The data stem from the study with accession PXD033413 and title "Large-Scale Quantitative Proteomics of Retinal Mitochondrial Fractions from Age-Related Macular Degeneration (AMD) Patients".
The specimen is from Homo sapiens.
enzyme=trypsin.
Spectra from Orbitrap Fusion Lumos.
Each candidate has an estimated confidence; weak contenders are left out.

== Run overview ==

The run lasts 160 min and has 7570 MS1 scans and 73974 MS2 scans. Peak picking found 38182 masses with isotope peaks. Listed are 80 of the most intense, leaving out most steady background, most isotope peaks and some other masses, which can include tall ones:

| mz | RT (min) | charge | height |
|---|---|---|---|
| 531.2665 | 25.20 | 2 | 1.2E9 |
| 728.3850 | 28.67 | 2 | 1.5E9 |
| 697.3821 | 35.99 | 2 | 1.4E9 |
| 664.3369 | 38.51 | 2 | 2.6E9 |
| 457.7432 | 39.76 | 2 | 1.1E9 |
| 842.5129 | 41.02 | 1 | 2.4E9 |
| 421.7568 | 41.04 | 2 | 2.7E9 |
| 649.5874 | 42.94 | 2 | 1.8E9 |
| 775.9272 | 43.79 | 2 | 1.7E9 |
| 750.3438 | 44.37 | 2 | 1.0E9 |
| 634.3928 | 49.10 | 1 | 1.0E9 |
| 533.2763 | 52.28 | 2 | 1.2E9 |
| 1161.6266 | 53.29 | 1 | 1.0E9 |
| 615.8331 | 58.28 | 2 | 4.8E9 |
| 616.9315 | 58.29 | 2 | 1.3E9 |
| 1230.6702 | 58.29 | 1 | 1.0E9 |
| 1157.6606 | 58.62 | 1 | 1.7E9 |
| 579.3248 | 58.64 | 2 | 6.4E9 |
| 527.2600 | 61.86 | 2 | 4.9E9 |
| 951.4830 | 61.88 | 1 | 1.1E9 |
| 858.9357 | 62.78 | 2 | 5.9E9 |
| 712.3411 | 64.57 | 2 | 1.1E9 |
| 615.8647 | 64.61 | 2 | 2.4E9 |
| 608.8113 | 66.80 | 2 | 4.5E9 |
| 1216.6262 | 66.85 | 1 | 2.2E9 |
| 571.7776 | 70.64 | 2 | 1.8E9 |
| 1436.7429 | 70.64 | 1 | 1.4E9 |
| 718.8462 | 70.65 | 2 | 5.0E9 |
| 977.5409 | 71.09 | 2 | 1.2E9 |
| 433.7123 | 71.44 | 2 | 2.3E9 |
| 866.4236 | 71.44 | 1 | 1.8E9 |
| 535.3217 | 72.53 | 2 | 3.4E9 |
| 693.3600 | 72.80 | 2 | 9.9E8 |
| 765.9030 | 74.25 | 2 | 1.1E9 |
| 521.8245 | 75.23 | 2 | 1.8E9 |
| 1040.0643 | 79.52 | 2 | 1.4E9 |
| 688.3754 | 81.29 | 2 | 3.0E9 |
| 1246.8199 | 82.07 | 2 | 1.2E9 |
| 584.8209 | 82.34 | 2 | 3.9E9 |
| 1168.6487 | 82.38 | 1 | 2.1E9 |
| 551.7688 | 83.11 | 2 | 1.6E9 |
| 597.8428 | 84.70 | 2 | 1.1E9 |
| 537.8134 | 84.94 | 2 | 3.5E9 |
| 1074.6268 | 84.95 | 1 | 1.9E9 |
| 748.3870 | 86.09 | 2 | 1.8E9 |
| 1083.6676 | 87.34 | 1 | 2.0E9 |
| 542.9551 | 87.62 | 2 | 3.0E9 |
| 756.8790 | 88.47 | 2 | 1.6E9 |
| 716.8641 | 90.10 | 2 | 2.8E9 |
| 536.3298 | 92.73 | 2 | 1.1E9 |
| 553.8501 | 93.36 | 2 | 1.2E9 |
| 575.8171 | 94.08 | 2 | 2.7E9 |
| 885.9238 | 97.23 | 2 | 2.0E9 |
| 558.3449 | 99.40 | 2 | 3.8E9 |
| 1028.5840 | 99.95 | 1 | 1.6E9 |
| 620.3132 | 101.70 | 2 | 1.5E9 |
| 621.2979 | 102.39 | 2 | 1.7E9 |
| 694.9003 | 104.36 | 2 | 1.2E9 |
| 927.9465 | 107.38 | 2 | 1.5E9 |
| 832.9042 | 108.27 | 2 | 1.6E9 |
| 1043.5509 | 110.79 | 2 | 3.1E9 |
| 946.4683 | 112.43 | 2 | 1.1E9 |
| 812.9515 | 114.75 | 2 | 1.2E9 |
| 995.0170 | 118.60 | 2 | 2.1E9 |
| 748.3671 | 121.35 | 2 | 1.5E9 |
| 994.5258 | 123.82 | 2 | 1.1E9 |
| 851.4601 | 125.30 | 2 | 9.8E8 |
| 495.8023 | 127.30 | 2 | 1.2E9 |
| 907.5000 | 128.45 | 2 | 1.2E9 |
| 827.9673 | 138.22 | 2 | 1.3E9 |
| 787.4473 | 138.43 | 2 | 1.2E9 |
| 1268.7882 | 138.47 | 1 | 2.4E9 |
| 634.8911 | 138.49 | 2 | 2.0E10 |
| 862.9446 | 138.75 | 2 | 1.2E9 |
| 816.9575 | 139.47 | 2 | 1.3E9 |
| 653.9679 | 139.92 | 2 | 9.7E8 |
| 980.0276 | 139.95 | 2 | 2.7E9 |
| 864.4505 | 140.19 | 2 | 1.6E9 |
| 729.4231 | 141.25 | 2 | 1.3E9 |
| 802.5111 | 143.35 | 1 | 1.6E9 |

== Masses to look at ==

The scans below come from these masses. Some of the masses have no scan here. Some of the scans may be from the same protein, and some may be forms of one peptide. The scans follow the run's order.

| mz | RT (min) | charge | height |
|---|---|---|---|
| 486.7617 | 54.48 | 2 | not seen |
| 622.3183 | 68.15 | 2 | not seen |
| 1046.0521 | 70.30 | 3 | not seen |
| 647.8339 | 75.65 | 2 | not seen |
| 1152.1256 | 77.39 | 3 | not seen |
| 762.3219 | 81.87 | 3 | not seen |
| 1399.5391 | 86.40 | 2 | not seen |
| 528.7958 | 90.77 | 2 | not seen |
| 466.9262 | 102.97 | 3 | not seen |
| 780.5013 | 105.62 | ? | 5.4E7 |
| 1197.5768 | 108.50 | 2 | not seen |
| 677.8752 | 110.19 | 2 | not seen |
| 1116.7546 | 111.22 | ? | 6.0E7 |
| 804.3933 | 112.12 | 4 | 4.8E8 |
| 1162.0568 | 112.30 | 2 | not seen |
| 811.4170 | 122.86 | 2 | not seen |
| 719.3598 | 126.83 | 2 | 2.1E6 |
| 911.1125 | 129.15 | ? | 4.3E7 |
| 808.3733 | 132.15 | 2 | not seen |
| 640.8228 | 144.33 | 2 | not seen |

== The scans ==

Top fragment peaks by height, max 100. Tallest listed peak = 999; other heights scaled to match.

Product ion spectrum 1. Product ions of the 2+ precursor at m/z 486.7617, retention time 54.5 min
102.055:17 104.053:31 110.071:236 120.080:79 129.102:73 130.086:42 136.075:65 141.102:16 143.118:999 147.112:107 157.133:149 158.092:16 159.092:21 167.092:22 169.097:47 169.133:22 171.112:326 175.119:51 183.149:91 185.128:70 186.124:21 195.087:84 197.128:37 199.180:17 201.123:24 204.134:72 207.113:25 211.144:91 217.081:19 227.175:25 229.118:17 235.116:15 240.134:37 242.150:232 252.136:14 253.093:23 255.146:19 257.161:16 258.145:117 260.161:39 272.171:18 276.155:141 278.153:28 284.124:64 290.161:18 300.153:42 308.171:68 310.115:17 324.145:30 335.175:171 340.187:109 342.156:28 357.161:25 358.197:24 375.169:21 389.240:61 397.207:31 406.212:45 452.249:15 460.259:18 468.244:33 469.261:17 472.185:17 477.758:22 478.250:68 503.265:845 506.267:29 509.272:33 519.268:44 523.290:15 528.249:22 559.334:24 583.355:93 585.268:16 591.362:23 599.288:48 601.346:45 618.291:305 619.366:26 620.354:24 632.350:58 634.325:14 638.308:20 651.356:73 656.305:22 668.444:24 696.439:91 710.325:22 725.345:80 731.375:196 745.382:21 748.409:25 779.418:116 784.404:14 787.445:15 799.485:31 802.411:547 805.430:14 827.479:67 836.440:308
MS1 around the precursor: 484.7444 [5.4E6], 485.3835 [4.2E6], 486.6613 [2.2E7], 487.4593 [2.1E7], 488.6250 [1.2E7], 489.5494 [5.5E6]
Assignment: GIALDPAMGK (firm)
Peaks accounted for: 104.05 = Imm-M, 129.10 = y1-H2O, 130.09 = y1-NH3, 141.10 = internal PA-CO, 143.12 = a2, 147.11 = y1, 157.13 = internal IA-CO, 169.10 = internal PA, 171.11 = b2, 185.13 = internal IA, 186.12 = y2-H2O, 201.12 = internal LD-CO, 204.13 = y2, 229.12 = internal LD, 242.15 = b3, 252.14 = y5++, 284.12 = internal DPA, 300.15 = internal ALD, 335.18 = y3, 357.16 = internal PAMG, 397.21 = internal ALDP, 406.21 = y4, 452.25 = b5-H2O, 477.76 = precursor-H2O++, 478.25 = precursor-NH3++, 503.27 = y5, 618.29 = y6, 731.38 = y7, 784.40 = y8-H2O, 802.41 = y8
Likely co-fragmented peptide: HGFLSWAR (2+), giving 175.12 = y1, 195.09 = b2, 342.16 = b3, 519.27 = y4, 632.35 = y5, 779.42 = y6, 836.44 = y7

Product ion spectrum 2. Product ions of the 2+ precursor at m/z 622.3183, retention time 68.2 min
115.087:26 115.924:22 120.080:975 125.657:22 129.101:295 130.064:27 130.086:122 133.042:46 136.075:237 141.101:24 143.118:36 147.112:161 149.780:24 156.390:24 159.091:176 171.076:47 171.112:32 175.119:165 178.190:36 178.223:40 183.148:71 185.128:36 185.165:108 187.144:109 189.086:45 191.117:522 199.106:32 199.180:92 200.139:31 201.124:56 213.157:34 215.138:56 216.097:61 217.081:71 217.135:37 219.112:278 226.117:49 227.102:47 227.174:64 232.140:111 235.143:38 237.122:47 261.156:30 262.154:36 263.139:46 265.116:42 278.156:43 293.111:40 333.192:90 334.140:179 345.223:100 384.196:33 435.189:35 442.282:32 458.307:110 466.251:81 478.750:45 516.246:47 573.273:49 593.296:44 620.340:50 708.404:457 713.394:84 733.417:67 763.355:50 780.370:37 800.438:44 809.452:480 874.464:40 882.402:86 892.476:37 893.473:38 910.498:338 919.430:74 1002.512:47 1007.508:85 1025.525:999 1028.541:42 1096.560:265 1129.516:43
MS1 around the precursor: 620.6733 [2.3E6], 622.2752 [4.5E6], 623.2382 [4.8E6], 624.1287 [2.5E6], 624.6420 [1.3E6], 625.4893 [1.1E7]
Assignment: FADTTSYLIGR (firm)
Peaks accounted for: 120.08 = Imm-F, 136.08 = Imm-Y, 143.12 = internal IG-CO, 171.08 = internal TS-H2O, 171.11 = internal IG, 175.12 = y1, 189.09 = internal TS, 191.12 = a2, 199.18 = internal LI-CO, 217.08 = internal DT, 219.11 = b2, 227.17 = internal LI, 232.14 = y2, 334.14 = b3, 345.22 = y3, 435.19 = b4, 458.31 = y4, 708.40 = y6, 809.45 = y7, 893.47 = y8-NH3, 910.50 = y8, 1007.51 = y9-H2O, 1025.53 = y9, 1096.56 = y10

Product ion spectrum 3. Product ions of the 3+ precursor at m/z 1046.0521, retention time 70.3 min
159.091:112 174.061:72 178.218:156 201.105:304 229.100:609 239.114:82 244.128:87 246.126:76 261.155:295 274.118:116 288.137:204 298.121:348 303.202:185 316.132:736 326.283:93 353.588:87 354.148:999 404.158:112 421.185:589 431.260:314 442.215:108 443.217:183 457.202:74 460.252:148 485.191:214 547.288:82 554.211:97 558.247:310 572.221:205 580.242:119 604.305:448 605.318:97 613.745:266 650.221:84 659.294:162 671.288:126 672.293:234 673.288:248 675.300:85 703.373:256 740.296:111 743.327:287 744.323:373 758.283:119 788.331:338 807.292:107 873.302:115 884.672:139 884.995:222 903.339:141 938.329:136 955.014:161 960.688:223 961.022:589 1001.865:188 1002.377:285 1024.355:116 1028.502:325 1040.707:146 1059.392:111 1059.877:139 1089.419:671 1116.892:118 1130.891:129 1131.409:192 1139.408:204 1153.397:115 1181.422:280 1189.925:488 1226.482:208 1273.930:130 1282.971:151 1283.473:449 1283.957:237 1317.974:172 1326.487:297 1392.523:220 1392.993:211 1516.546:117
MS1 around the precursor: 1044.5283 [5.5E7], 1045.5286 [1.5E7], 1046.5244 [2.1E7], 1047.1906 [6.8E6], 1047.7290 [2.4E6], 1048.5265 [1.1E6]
Assignment: C(+39.99)IPMSWTC(+57.02)DKEDDC(+57.02)EHGEDETHC(+57.02)NK (fair)
Peaks accounted for: 159.09 = Imm-W, 229.10 = a2, 239.11 = internal TH, 244.13 = y2-NH3, 246.13 = internal SW-CO, 261.16 = y2, 274.12 = internal SW, 298.12 = internal PMS-H2O, 316.13 = internal PMS, 354.15 = b3, 404.16 = y3-NH3, 421.19 = y3, 485.19 = b4, 554.21 = b5-H2O, 558.25 = y4, 572.22 = b5, 613.75 = y10++, 659.29 = y5, 740.30 = b6-H2O, 758.28 = y12++, 788.33 = y6, 873.30 = y14++, 960.69 = y23+++, 961.02 = y23+++ 13C, 1059.39 = y17++, 1089.42 = y9, 1130.89 = y18-NH3++, 1139.41 = y18++, 1181.42 = y19-NH3++, 1189.93 = y19++, 1226.48 = y10, 1282.97 = y20++, 1283.47 = y20++ 13C, 1317.97 = y21-NH3++, 1326.49 = y21++

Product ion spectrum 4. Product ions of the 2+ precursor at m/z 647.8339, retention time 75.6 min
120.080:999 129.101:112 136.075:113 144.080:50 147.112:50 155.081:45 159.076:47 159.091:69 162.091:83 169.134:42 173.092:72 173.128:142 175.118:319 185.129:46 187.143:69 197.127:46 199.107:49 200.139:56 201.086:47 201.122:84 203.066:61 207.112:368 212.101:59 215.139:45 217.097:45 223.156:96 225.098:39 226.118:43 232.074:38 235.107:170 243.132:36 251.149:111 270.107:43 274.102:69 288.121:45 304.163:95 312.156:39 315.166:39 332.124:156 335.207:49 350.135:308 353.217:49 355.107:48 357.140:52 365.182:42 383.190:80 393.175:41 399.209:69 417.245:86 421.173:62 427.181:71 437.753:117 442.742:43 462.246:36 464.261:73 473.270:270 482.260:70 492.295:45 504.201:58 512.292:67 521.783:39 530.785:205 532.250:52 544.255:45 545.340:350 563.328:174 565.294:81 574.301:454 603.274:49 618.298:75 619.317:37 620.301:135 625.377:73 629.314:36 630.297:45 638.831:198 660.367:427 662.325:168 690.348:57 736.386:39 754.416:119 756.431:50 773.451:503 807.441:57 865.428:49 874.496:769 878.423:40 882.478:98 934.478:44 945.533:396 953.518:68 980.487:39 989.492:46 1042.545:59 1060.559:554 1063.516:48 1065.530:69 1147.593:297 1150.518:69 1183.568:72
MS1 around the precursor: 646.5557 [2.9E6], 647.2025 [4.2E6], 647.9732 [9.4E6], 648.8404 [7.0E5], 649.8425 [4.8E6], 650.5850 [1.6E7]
Assignment: FSDATLDKIER (firm)
Peaks accounted for: 120.08 = Imm-F, 155.08 = internal AT-H2O, 173.09 = internal AT, 175.12 = y1, 187.14 = internal TL-CO, 197.13 = internal TL-H2O, 203.07 = internal SD, 207.11 = a2, 215.14 = internal TL, 217.10 = b2-H2O, 235.11 = b2, 243.13 = internal IE, 270.11 = internal DAT-H2O, 274.10 = internal SDA, 288.12 = internal DAT, 304.16 = y2, 332.12 = b3-H2O, 350.14 = b3, 393.18 = a4, 417.25 = y3, 421.17 = b4, 437.75 = y7++, 473.27 = y8++, 521.78 = y9-H2O++, 530.79 = y9++, 545.34 = y4, 565.29 = y10-H2O++, 574.30 = y10++, 638.83 = precursor-H2O++, 660.37 = y5, 756.43 = y6-NH3, 773.45 = y6, 874.50 = y7, 878.42 = b8, 945.53 = y8, 1042.55 = y9-H2O, 1060.56 = y9, 1147.59 = y10

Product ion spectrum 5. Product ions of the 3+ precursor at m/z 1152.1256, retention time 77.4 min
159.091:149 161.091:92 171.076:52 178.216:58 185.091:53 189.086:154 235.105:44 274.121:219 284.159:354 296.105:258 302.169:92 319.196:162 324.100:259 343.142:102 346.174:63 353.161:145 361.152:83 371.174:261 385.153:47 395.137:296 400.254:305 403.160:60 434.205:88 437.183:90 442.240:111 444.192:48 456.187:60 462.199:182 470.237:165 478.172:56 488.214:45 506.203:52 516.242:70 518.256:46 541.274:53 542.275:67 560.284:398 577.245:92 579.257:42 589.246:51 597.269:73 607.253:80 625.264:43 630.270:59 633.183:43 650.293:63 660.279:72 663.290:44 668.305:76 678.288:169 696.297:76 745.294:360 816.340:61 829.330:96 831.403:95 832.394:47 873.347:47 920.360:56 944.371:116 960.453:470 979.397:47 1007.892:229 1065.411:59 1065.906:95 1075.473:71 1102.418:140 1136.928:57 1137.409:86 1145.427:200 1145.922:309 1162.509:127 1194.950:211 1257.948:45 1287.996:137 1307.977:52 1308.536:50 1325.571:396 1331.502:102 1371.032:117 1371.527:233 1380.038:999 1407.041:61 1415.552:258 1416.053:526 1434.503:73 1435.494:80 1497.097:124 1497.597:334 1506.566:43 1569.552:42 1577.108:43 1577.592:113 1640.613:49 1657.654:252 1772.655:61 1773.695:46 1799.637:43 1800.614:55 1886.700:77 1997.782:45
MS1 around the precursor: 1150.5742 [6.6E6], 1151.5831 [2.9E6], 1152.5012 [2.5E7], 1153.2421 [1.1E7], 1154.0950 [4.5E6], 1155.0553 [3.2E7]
Assignment: TSLC(+57.02)YAPSWVC(+57.02)DGANDC(+57.02)GDYSDERDC(+57.02)PGVK (firm)
Peaks accounted for: 159.09 = Imm-W, 161.09 = a2, 171.08 = b2-H2O, 185.09 = internal PS, 189.09 = b2, 235.11 = internal YA, 274.12 = internal LC(+57.02), 284.16 = b3-H2O, 296.11 = internal C(+57.02)Y-CO, 302.17 = b3, 324.10 = internal C(+57.02)Y, 343.14 = internal SLC(+57.02)-H2O, 361.15 = internal SLC(+57.02), 395.14 = internal C(+57.02)YA, 400.25 = y4, 434.21 = a4, 437.18 = internal LC(+57.02)Y, 444.19 = b4-H2O, 462.20 = b4, 470.24 = internal PSWV, 560.28 = y5, 597.27 = a5, 607.25 = b5-H2O, 625.26 = b5, 630.27 = internal PSWVC(+57.02), 663.29 = y11++, 668.31 = a6, 678.29 = b6-H2O, 696.30 = b6, 745.29 = internal PSWVC(+57.02)D, 829.33 = y14++, 831.40 = y7, 960.45 = y8, 979.40 = y17++, 1007.89 = y18++, 1065.41 = y19++, 1065.91 = y19++ 13C, 1075.47 = y9, 1145.43 = y20++, 1145.92 = y20++ 13C, 1162.51 = y10, 1194.95 = y21++, 1288.00 = y22++, 1308.54 = y11-NH3, 1325.57 = b11, 1331.50 = y23++, 1371.03 = y24-H2O++, 1371.53 = y24-NH3++, 1380.04 = y24++, 1407.04 = y25-NH3++, 1415.55 = y25++, 1416.05 = y25++ 13C, 1497.10 = y26++, 1497.60 = b13, 1577.11 = y27++, 1640.61 = y14-NH3, 1657.65 = y14, 1772.66 = y15, 1886.70 = y16

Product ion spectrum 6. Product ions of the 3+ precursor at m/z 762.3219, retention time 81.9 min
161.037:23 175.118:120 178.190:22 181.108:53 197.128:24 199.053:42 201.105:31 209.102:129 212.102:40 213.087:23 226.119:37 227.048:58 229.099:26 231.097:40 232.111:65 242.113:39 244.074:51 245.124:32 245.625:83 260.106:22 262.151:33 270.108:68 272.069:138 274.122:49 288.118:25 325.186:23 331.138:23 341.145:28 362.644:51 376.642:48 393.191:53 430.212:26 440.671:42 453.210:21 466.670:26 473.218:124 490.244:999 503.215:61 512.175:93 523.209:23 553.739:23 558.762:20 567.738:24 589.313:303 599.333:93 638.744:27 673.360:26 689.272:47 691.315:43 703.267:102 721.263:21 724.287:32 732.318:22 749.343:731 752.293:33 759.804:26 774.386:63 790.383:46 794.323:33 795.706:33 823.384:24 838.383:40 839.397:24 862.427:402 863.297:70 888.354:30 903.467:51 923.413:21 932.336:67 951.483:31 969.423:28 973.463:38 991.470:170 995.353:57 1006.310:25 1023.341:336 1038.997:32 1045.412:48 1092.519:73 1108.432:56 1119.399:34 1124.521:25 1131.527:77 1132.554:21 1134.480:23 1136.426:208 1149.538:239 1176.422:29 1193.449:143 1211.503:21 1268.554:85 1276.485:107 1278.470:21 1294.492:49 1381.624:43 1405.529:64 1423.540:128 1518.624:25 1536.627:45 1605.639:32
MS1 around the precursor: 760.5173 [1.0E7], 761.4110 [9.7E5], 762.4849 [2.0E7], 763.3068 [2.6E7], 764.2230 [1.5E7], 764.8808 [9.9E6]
Assignment: C(+57.02)Q(-17.03)PNEHNC(+57.02)LGTELC(+57.02)VPMSR (tentative) / C(+57.02)QPNEHN(-17.03)C(+57.02)LGTELC(+57.02)VPMSR (speculative) / C(+57.02)QPN(-17.03)EHNC(+57.02)LGTELC(+57.02)VPMSR (speculative)
Peaks accounted for (first sequence): 175.12 = y1, 197.13 = internal VP, 201.11 = internal PM-CO, 212.10 = internal PN, 213.09 = internal TE-H2O, 229.10 = internal PM, 231.10 = internal TE, 232.11 = internal C(+57.02)V-CO, 244.07 = a2, 245.12 = y2-NH3, 245.63 = y4++, 260.11 = internal C(+57.02)V, 262.15 = y2, 270.11 = internal GTE-H2O, 272.07 = b2, 274.12 = internal C(+57.02)L, 288.12 = internal GTE, 341.15 = internal PNE, 393.19 = y3, 473.22 = y4-NH3, 490.24 = y4, 512.18 = b8++, 589.31 = y5, 638.74 = b11-H2O++, 703.27 = b12-H2O++, 732.32 = y6-NH3, 749.34 = y6, 759.80 = b13-H2O++, 862.43 = y7, 973.46 = y8-H2O, 991.47 = y8, 1006.31 = b8-NH3, 1023.34 = b8, 1092.52 = y9, 1108.43 = a9, 1119.40 = b9-NH3, 1131.53 = y10-H2O, 1136.43 = b9, 1149.54 = y10, 1176.42 = b10-NH3, 1193.45 = b10, 1276.49 = b11-H2O, 1294.49 = b11, 1405.53 = b12-H2O, 1423.54 = b12, 1518.62 = b13-H2O, 1536.63 = b13

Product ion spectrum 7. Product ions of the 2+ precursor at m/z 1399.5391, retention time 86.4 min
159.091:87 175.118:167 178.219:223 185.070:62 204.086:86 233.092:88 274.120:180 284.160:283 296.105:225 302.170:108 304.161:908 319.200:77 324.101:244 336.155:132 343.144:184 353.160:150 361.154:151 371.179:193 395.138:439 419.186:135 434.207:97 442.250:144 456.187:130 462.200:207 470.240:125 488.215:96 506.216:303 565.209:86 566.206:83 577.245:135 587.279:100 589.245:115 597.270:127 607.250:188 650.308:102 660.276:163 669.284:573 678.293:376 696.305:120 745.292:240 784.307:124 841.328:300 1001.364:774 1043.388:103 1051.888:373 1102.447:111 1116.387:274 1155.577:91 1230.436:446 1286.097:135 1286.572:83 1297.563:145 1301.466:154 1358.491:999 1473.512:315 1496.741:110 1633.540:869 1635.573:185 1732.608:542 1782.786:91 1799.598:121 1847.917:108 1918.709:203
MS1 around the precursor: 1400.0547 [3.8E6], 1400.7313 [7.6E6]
Against scan 5, this peptide measures about 656.29 Da lighter. Shared peaks include scan 5's b3, b4 and b6. Shifted by that mass: scan 5's y7 to 175.12 (y1 here), y8 to 304.16 (y2 here), y9 to 419.19 (y3 here), y10 to 506.22 (y4 here), y14 to 1001.36 (y8 here).
Assignment: TSLC(+57.02)YAPSWVC(+57.02)DGANDC(+57.02)GDYSDER (firm)
Peaks accounted for: 159.09 = Imm-W, 175.12 = y1, 274.12 = internal LC(+57.02), 284.16 = b3-H2O, 296.11 = internal C(+57.02)Y-CO, 302.17 = b3, 304.16 = y2, 324.10 = internal C(+57.02)Y, 343.14 = internal SLC(+57.02)-H2O, 361.15 = internal SLC(+57.02), 395.14 = internal C(+57.02)YA, 419.19 = y3, 434.21 = a4, 462.20 = b4, 470.24 = internal PSWV, 488.22 = y4-H2O, 506.22 = y4, 607.25 = b5-H2O, 669.28 = y5, 678.29 = b6-H2O, 696.31 = b6, 745.29 = internal PSWVC(+57.02)D, 784.31 = y6, 841.33 = y7, 1001.36 = y8, 1043.39 = y18-NH3++, 1051.89 = y18++, 1116.39 = y9, 1230.44 = y10, 1301.47 = y11, 1358.49 = y12, 1473.51 = y13, 1633.54 = y14, 1732.61 = y15, 1918.71 = y16

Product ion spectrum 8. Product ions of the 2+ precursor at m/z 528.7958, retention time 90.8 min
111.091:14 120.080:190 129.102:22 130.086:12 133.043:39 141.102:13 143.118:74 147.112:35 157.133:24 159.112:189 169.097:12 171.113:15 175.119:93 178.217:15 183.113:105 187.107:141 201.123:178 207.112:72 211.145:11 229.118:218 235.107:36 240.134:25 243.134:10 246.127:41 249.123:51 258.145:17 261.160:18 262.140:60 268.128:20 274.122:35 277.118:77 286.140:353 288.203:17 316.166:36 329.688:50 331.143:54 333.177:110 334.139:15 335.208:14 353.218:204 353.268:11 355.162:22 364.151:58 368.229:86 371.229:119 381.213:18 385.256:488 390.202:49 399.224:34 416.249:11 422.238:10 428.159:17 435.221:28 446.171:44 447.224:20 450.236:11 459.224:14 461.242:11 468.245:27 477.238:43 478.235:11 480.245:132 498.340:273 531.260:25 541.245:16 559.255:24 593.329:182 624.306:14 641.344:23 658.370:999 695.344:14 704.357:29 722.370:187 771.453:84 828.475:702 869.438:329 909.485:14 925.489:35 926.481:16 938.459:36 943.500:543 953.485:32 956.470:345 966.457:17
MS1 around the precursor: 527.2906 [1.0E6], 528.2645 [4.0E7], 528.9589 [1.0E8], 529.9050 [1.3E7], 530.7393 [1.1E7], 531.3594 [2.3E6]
Assignment: LDGLC(+57.02)IPLR (firm)
Peaks accounted for: 133.04 = Imm-C(cam), 143.12 = internal GL-CO, 171.11 = internal GL, 175.12 = y1, 201.12 = a2, 211.15 = internal IP, 229.12 = b2, 246.13 = internal LC(+57.02)-CO, 258.15 = a3, 268.13 = b3-H2O, 274.12 = internal LC(+57.02), 286.14 = b3, 288.20 = y2, 329.69 = y5++, 331.14 = internal GLC(+57.02), 368.23 = y3-NH3, 371.23 = a4, 381.21 = b4-H2O, 385.26 = y3, 399.22 = b4, 446.17 = internal DGLC(+57.02), 498.34 = y4, 531.26 = a5, 541.25 = b5-H2O, 559.26 = b5, 641.34 = y5-NH3, 658.37 = y5, 771.45 = y6, 828.48 = y7, 925.49 = y8-H2O, 926.48 = y8-NH3, 943.50 = y8
Likely co-fragmented peptide: VSFELFADK (2+), giving 147.11 = y1, 187.11 = b2, 262.14 = y2, 333.18 = y3, 480.25 = y4, 593.33 = y5, 722.37 = y6, 869.44 = y7, 956.47 = y8

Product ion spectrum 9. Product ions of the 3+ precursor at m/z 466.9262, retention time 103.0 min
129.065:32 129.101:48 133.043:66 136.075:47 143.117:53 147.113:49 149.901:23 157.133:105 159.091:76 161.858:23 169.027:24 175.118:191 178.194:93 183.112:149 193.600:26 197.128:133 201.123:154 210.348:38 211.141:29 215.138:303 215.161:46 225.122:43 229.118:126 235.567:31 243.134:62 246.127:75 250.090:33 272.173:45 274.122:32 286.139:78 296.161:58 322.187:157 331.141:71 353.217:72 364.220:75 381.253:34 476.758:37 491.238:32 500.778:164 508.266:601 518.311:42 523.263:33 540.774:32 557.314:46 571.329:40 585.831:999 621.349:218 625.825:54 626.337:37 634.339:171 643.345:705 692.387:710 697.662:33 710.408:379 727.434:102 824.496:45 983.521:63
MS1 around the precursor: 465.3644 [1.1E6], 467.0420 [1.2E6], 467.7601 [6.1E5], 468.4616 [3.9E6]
Compared with scan 8, this peptide measures about 342.18 Da heavier. Shared peaks include scan 8's b2, b3 and y1. Moved by the same mass, divided by the ion's charge: scan 8's y3 to 727.43 (y5 here), y5++ to 500.78 (y7++ here).
Assignment: LDGLC(+57.02)IPLRWR (firm)
Peaks accounted for: 133.04 = Imm-C(cam), 159.09 = Imm-W, 175.12 = y1, 201.12 = a2, 211.14 = internal IP, 229.12 = b2, 246.13 = internal LC(+57.02)-CO, 274.12 = internal LC(+57.02), 286.14 = b3, 331.14 = internal GLC(+57.02), 364.22 = y5++, 500.78 = y7++, 557.31 = y8++, 585.83 = y9++, 634.34 = y10-H2O++, 643.35 = y10++, 710.41 = y5-NH3, 727.43 = y5, 983.52 = y7-NH3

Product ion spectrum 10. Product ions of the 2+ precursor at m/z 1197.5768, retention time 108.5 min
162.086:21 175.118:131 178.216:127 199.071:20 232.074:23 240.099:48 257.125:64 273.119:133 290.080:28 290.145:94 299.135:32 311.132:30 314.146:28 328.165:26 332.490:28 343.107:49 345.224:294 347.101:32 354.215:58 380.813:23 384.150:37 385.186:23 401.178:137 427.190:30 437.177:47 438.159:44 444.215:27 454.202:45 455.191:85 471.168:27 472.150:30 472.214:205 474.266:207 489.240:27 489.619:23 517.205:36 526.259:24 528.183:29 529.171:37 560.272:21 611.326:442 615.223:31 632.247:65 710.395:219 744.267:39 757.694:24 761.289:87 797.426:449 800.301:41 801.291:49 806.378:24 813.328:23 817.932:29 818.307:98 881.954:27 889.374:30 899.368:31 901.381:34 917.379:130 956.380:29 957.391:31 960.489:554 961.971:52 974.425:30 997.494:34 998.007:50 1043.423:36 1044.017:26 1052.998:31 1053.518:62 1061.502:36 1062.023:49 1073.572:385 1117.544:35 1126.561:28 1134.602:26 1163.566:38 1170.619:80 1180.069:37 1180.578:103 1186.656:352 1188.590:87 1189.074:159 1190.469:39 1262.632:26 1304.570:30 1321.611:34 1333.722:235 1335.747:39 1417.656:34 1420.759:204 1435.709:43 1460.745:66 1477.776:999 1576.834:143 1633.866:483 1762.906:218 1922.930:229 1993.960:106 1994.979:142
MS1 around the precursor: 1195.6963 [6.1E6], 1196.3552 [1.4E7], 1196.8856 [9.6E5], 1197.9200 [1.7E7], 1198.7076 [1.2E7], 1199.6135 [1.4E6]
Assignment: SGQQAC(+57.02)EGVGSFLLYSVHEGIR (firm)
Peaks accounted for: 175.12 = y1, 232.07 = internal AC(+57.02), 257.13 = internal QQ, 273.12 = b3, 290.08 = internal C(+57.02)E, 314.15 = internal GQQ, 345.22 = y3, 347.10 = internal C(+57.02)EG, 384.15 = b4-NH3, 385.19 = internal GQQA, 401.18 = b4, 454.20 = b5-H2O, 455.19 = b5-NH3, 472.21 = b5, 474.27 = y4, 611.33 = y5, 615.22 = b6-NH3, 632.25 = b6, 710.40 = y6, 744.27 = b7-NH3, 761.29 = b7, 797.43 = y7, 800.30 = b8-H2O, 801.29 = b8-NH3, 818.31 = b8, 881.95 = y16++, 899.37 = b9-H2O, 917.38 = b9, 956.38 = b10-H2O, 957.39 = b10-H2O 13C, 960.49 = y8, 961.97 = y17++, 997.49 = y18++, 1043.42 = b11-H2O, 1053.00 = y19-NH3++, 1073.57 = y9, 1186.66 = y10, 1189.07 = precursor-NH3++, 1304.57 = b13-NH3, 1333.72 = y11, 1420.76 = y12, 1460.75 = y13-NH3, 1477.78 = y13, 1576.83 = y14, 1633.87 = y15, 1762.91 = y16, 1922.93 = y17, 1993.96 = y18, 1994.98 = y18 13C

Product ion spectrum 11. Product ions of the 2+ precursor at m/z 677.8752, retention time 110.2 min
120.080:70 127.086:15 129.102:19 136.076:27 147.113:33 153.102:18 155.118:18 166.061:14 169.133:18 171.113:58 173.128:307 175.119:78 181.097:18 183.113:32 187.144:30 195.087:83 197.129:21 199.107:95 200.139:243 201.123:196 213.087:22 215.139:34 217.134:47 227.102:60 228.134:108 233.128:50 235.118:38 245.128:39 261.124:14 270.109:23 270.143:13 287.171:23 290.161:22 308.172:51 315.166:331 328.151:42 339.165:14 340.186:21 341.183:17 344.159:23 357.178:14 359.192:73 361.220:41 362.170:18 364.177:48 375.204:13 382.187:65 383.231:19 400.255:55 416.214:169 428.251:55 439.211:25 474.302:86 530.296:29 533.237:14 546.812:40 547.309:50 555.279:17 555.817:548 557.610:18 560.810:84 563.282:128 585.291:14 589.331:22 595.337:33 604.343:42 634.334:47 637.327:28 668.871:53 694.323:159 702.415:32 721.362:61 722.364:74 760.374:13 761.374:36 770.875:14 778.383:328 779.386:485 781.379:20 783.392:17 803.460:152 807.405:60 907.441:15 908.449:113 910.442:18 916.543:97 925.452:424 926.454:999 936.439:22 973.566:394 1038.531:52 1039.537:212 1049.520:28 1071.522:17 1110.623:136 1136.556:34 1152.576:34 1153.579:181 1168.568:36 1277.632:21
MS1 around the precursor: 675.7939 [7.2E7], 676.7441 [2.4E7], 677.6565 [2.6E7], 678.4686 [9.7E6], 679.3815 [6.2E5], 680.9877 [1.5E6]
Assignment: FPHGITLDLVSR (firm)
Peaks accounted for: 120.08 = Imm-F, 175.12 = y1, 217.13 = a2, 245.13 = b2, 308.17 = internal HGI, 361.22 = y3, 364.18 = b3-H2O, 382.19 = b3, 439.21 = b4, 474.30 = y4, 546.81 = y10-H2O++, 547.31 = b10++, 555.82 = y10++, 589.33 = y5, 595.34 = y11-H2O++, 604.34 = y11++, 668.87 = precursor-H2O++, 702.42 = y6, 803.46 = y7, 916.54 = y8, 973.57 = y9, 1110.62 = y10

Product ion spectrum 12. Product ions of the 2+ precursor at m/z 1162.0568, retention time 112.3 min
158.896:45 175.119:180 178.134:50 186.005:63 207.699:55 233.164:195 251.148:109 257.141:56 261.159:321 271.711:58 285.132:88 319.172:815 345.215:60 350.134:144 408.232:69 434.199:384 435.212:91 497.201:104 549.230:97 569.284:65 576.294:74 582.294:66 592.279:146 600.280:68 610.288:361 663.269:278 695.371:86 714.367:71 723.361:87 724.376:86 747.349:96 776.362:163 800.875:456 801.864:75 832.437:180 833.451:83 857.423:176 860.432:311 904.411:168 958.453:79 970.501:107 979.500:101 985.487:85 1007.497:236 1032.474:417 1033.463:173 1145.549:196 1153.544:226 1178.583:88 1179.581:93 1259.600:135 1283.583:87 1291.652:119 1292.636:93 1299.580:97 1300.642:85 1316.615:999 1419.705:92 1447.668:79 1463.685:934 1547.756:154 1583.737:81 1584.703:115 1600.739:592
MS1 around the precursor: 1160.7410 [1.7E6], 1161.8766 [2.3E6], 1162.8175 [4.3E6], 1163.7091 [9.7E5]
Assignment: IFFSDIHFGNIQQINDDGSR (firm)
Peaks accounted for: 175.12 = y1, 233.16 = a2, 251.15 = internal IH, 257.14 = internal HF-CO, 261.16 = b2, 285.13 = internal HF, 319.17 = y3, 350.13 = internal FSD, 408.23 = b3, 434.20 = y4, 497.20 = internal FFSD, 549.23 = y5, 582.29 = a5, 592.28 = b5-H2O, 610.29 = b5, 663.27 = y6, 695.37 = a6, 723.36 = b6, 776.36 = y7, 800.88 = y14++, 832.44 = a7, 857.42 = y15++, 860.43 = b7, 904.41 = y8, 958.45 = y17++, 979.50 = a8, 1007.50 = b8, 1032.47 = y9, 1145.55 = y10, 1153.54 = precursor-NH3++, 1178.58 = b10, 1179.58 = b10 13C, 1259.60 = y11, 1291.65 = b11, 1299.58 = y12-NH3, 1316.62 = y12, 1419.71 = b12, 1463.69 = y13, 1547.76 = b13, 1583.74 = y14-NH3, 1600.74 = y14

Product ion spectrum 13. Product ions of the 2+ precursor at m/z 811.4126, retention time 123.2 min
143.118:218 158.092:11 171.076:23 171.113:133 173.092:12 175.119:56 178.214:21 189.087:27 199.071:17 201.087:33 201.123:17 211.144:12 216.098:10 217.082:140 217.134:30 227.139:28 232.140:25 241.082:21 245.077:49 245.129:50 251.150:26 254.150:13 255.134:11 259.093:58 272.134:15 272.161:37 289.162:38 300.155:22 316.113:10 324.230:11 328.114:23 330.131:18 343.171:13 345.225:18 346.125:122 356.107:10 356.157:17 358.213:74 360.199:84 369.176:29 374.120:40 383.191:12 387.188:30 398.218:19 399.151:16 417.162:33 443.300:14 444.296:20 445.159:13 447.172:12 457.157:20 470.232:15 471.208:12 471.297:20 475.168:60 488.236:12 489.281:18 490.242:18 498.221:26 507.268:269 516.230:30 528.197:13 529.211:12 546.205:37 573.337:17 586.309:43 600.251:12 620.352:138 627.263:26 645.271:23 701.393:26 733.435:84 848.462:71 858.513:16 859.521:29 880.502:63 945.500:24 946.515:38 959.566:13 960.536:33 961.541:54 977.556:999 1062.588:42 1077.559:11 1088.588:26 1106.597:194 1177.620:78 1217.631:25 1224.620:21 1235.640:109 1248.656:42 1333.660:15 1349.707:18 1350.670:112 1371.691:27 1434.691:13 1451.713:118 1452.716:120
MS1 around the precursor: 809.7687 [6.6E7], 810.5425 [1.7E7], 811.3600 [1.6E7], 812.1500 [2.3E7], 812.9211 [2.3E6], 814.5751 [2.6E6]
Assignment: AVTDEEPFLIFANR (firm)
Peaks accounted for: 143.12 = a2, 158.09 = y1-NH3, 171.11 = b2, 175.12 = y1, 189.09 = internal TD-CO, 199.07 = internal TD-H2O, 201.12 = internal VT, 217.08 = internal TD, 217.13 = internal PF-CO, 241.08 = internal EE-H2O, 245.08 = internal DE, 245.13 = internal PF, 254.15 = b3-H2O, 259.09 = internal EE, 272.13 = y2-NH3, 272.16 = b3, 289.16 = y2, 328.11 = internal TDE-H2O, 343.17 = y3-NH3, 346.13 = internal TDE, 356.11 = internal DEE-H2O, 358.21 = internal PFL, 360.20 = y3, 369.18 = b4-H2O, 374.12 = internal DEE, 387.19 = b4, 471.30 = internal PFLI, 475.17 = internal TDEE, 488.24 = a5, 489.28 = y8++, 490.24 = y4-NH3, 498.22 = b5-H2O, 507.27 = y4, 516.23 = b5, 620.35 = y5, 627.26 = b6-H2O, 645.27 = b6, 733.44 = y6, 880.50 = y7, 960.54 = y8-NH3, 977.56 = y8, 1088.59 = y9-H2O, 1106.60 = y9, 1217.63 = y10-H2O, 1235.64 = y10, 1333.66 = b12, 1350.67 = y11, 1434.69 = y12-NH3, 1451.71 = y12, 1452.72 = y12 13C

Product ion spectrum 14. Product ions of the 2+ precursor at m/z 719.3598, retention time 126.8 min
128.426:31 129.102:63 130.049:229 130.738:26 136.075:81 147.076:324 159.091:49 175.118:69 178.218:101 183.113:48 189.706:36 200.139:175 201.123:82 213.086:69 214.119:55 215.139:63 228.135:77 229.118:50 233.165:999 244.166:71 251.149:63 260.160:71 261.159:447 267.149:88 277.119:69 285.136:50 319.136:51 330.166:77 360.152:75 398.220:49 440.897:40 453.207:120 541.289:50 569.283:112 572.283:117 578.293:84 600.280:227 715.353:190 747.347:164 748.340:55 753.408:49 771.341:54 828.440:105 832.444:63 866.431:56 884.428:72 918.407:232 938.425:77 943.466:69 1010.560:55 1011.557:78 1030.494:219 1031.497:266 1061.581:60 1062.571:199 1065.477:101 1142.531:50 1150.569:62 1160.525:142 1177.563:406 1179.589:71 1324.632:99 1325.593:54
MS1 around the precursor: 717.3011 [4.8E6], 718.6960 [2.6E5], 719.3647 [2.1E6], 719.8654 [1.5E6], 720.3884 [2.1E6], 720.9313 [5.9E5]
Against scan 12, the neutral mass is about 885.39 Da lighter. Shared peaks include scan 12's b2. Moved by the same mass: scan 12's y9 to 147.08 (y1 here), y10 to 260.16 (y2 here), y13 to 578.29 (y5 here), y14 to 715.35 (y6 here).
Assignment: IFFSDIHFGNIQ (firm)
Peaks accounted for: 130.05 = y1-NH3, 147.08 = y1, 200.14 = internal NI-CO, 201.12 = internal DI-CO, 228.14 = internal NI, 229.12 = internal DI, 233.17 = a2, 251.15 = internal IH, 260.16 = y2, 261.16 = b2, 285.14 = internal HF, 398.22 = internal IHF, 453.21 = internal SDIH, 578.29 = y5, 715.35 = y6, 828.44 = y7, 943.47 = y8, 1030.49 = y9, 1031.50 = y9 13C, 1177.56 = y10, 1324.63 = y11

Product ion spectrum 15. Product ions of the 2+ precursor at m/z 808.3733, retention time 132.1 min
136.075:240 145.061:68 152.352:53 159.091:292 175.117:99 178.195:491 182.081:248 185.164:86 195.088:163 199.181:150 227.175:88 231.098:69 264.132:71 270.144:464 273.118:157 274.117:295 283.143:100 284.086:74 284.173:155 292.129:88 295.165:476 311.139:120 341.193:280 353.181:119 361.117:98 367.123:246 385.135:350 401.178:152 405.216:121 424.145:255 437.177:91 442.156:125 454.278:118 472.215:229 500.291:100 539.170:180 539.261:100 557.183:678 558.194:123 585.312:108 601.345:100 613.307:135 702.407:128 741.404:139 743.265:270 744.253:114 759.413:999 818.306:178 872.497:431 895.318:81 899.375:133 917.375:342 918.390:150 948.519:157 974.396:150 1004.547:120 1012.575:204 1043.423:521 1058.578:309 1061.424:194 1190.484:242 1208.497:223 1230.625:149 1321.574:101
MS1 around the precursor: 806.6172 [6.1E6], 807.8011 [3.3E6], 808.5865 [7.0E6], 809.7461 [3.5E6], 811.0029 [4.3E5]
Against scan 10, the neutral mass is about 778.41 Da lighter. The peaks in common include that scan's b3, b4, b5, b8 and b9. Shifted by that mass: that scan's y8 to 182.08 (y1 here), y9 to 295.17 (y2 here).
Assignment: SGQQAC(+57.02)EGVGSFLLY (firm)
Peaks accounted for: 136.08 = Imm-Y, 145.06 = b2, 182.08 = y1, 273.12 = b3, 274.12 = internal GSF-H2O, 292.13 = internal GSF, 295.17 = y2, 361.12 = internal AC(+57.02)E, 401.18 = b4, 472.22 = b5, 744.25 = b7-NH3, 818.31 = b8, 899.38 = b9-H2O, 917.38 = b9, 974.40 = b10, 1043.42 = b11-H2O, 1061.42 = b11, 1190.48 = b12-H2O, 1208.50 = b12, 1321.57 = b13

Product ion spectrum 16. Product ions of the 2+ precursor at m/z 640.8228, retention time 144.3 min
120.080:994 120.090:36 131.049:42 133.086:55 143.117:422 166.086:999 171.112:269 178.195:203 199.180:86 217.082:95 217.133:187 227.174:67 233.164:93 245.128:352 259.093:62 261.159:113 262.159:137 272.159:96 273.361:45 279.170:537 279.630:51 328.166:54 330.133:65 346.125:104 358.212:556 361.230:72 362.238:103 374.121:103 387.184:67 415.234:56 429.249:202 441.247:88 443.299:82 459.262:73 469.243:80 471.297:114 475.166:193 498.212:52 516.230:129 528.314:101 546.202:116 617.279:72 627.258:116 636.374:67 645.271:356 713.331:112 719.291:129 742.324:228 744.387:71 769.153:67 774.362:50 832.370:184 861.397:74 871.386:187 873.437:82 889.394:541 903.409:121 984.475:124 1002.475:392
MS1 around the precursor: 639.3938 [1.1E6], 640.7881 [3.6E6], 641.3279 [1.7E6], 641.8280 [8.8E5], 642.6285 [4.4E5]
Compared with scan 13, the neutral mass is about 341.18 Da lighter. Recurring here: that scan's b2, b3, b4, b5 and b6. Shifted by that mass: scan 13's y4 to 166.09 (y1 here), y5 to 279.17 (y2 here), y8 to 636.37 (y5 here).
Assignment: AVTDEEPFLIF (firm)
Peaks accounted for: 120.08 = Imm-F, 143.12 = a2, 166.09 = y1, 171.11 = b2, 199.18 = internal LI-CO, 217.08 = internal TD, 217.13 = internal PF-CO, 227.17 = internal LI, 245.13 = internal PF, 259.09 = internal EE, 261.16 = y2-H2O, 272.16 = b3, 279.17 = y2, 346.13 = internal TDE, 358.21 = internal PFL, 374.12 = internal DEE, 387.18 = b4, 471.30 = internal PFLI, 475.17 = internal TDEE, 516.23 = b5, 617.28 = a6, 627.26 = b6-H2O, 636.37 = y5, 645.27 = b6, 742.32 = b7, 861.40 = a8, 871.39 = b8-H2O, 889.39 = b8, 1002.48 = b9

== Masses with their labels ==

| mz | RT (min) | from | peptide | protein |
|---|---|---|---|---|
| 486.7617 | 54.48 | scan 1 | GIALDPAMGK | LRP1 |
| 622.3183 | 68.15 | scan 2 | FADTTSYLIGR | LRP1 |
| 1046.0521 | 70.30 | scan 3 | C(+39.99)IPMSWTC(+57.02)DKEDDC(+57.02)EHGEDETHC(+57.02)NK (uncertain) | LRP1, if the peptide is right |
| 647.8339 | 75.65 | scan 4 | FSDATLDKIER | LRP1 |
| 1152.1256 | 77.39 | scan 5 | TSLC(+57.02)YAPSWVC(+57.02)DGANDC(+57.02)GDYSDERDC(+57.02)PGVK | LRP1 |
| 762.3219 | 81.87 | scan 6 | C(+57.02)Q(-17.03)PNEHNC(+57.02)LGTELC(+57.02)VPMSR (only a guess) | LRP1, if the peptide is right |
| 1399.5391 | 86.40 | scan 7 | TSLC(+57.02)YAPSWVC(+57.02)DGANDC(+57.02)GDYSDER | LRP1 |
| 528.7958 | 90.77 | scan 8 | LDGLC(+57.02)IPLR | LRP1 |
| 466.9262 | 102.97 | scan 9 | LDGLC(+57.02)IPLRWR | LRP1 |
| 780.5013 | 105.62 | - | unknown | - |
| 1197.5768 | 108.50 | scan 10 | SGQQAC(+57.02)EGVGSFLLYSVHEGIR | LRP1 |
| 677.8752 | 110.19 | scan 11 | FPHGITLDLVSR | LRP1 |
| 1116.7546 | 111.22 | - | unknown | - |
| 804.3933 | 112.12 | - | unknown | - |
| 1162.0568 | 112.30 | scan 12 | IFFSDIHFGNIQQINDDGSR | LRP1 |
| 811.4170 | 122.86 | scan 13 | AVTDEEPFLIFANR | LRP1 |
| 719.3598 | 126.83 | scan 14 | IFFSDIHFGNIQ | LRP1 |
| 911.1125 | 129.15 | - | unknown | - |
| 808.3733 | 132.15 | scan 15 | SGQQAC(+57.02)EGVGSFLLY | LRP1 |
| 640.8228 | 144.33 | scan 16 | AVTDEEPFLIF | LRP1 |

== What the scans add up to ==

- Scans 1, 2, 4, 5, 7, 8, 9, 10, 11, 12, 13, 14, 15 and 16: 14 peptides of Prolow-density lipoprotein receptor-related protein 1 (LRP1, Q07954). These scans cover residues 327-336, 368-379, 575-585, 1071-1081, 1881-1902, 2255-2274, 2393-2403, 2663-2692 and 3023-3036 of its 4544 residues. Scans 3 and 6 may belong here too.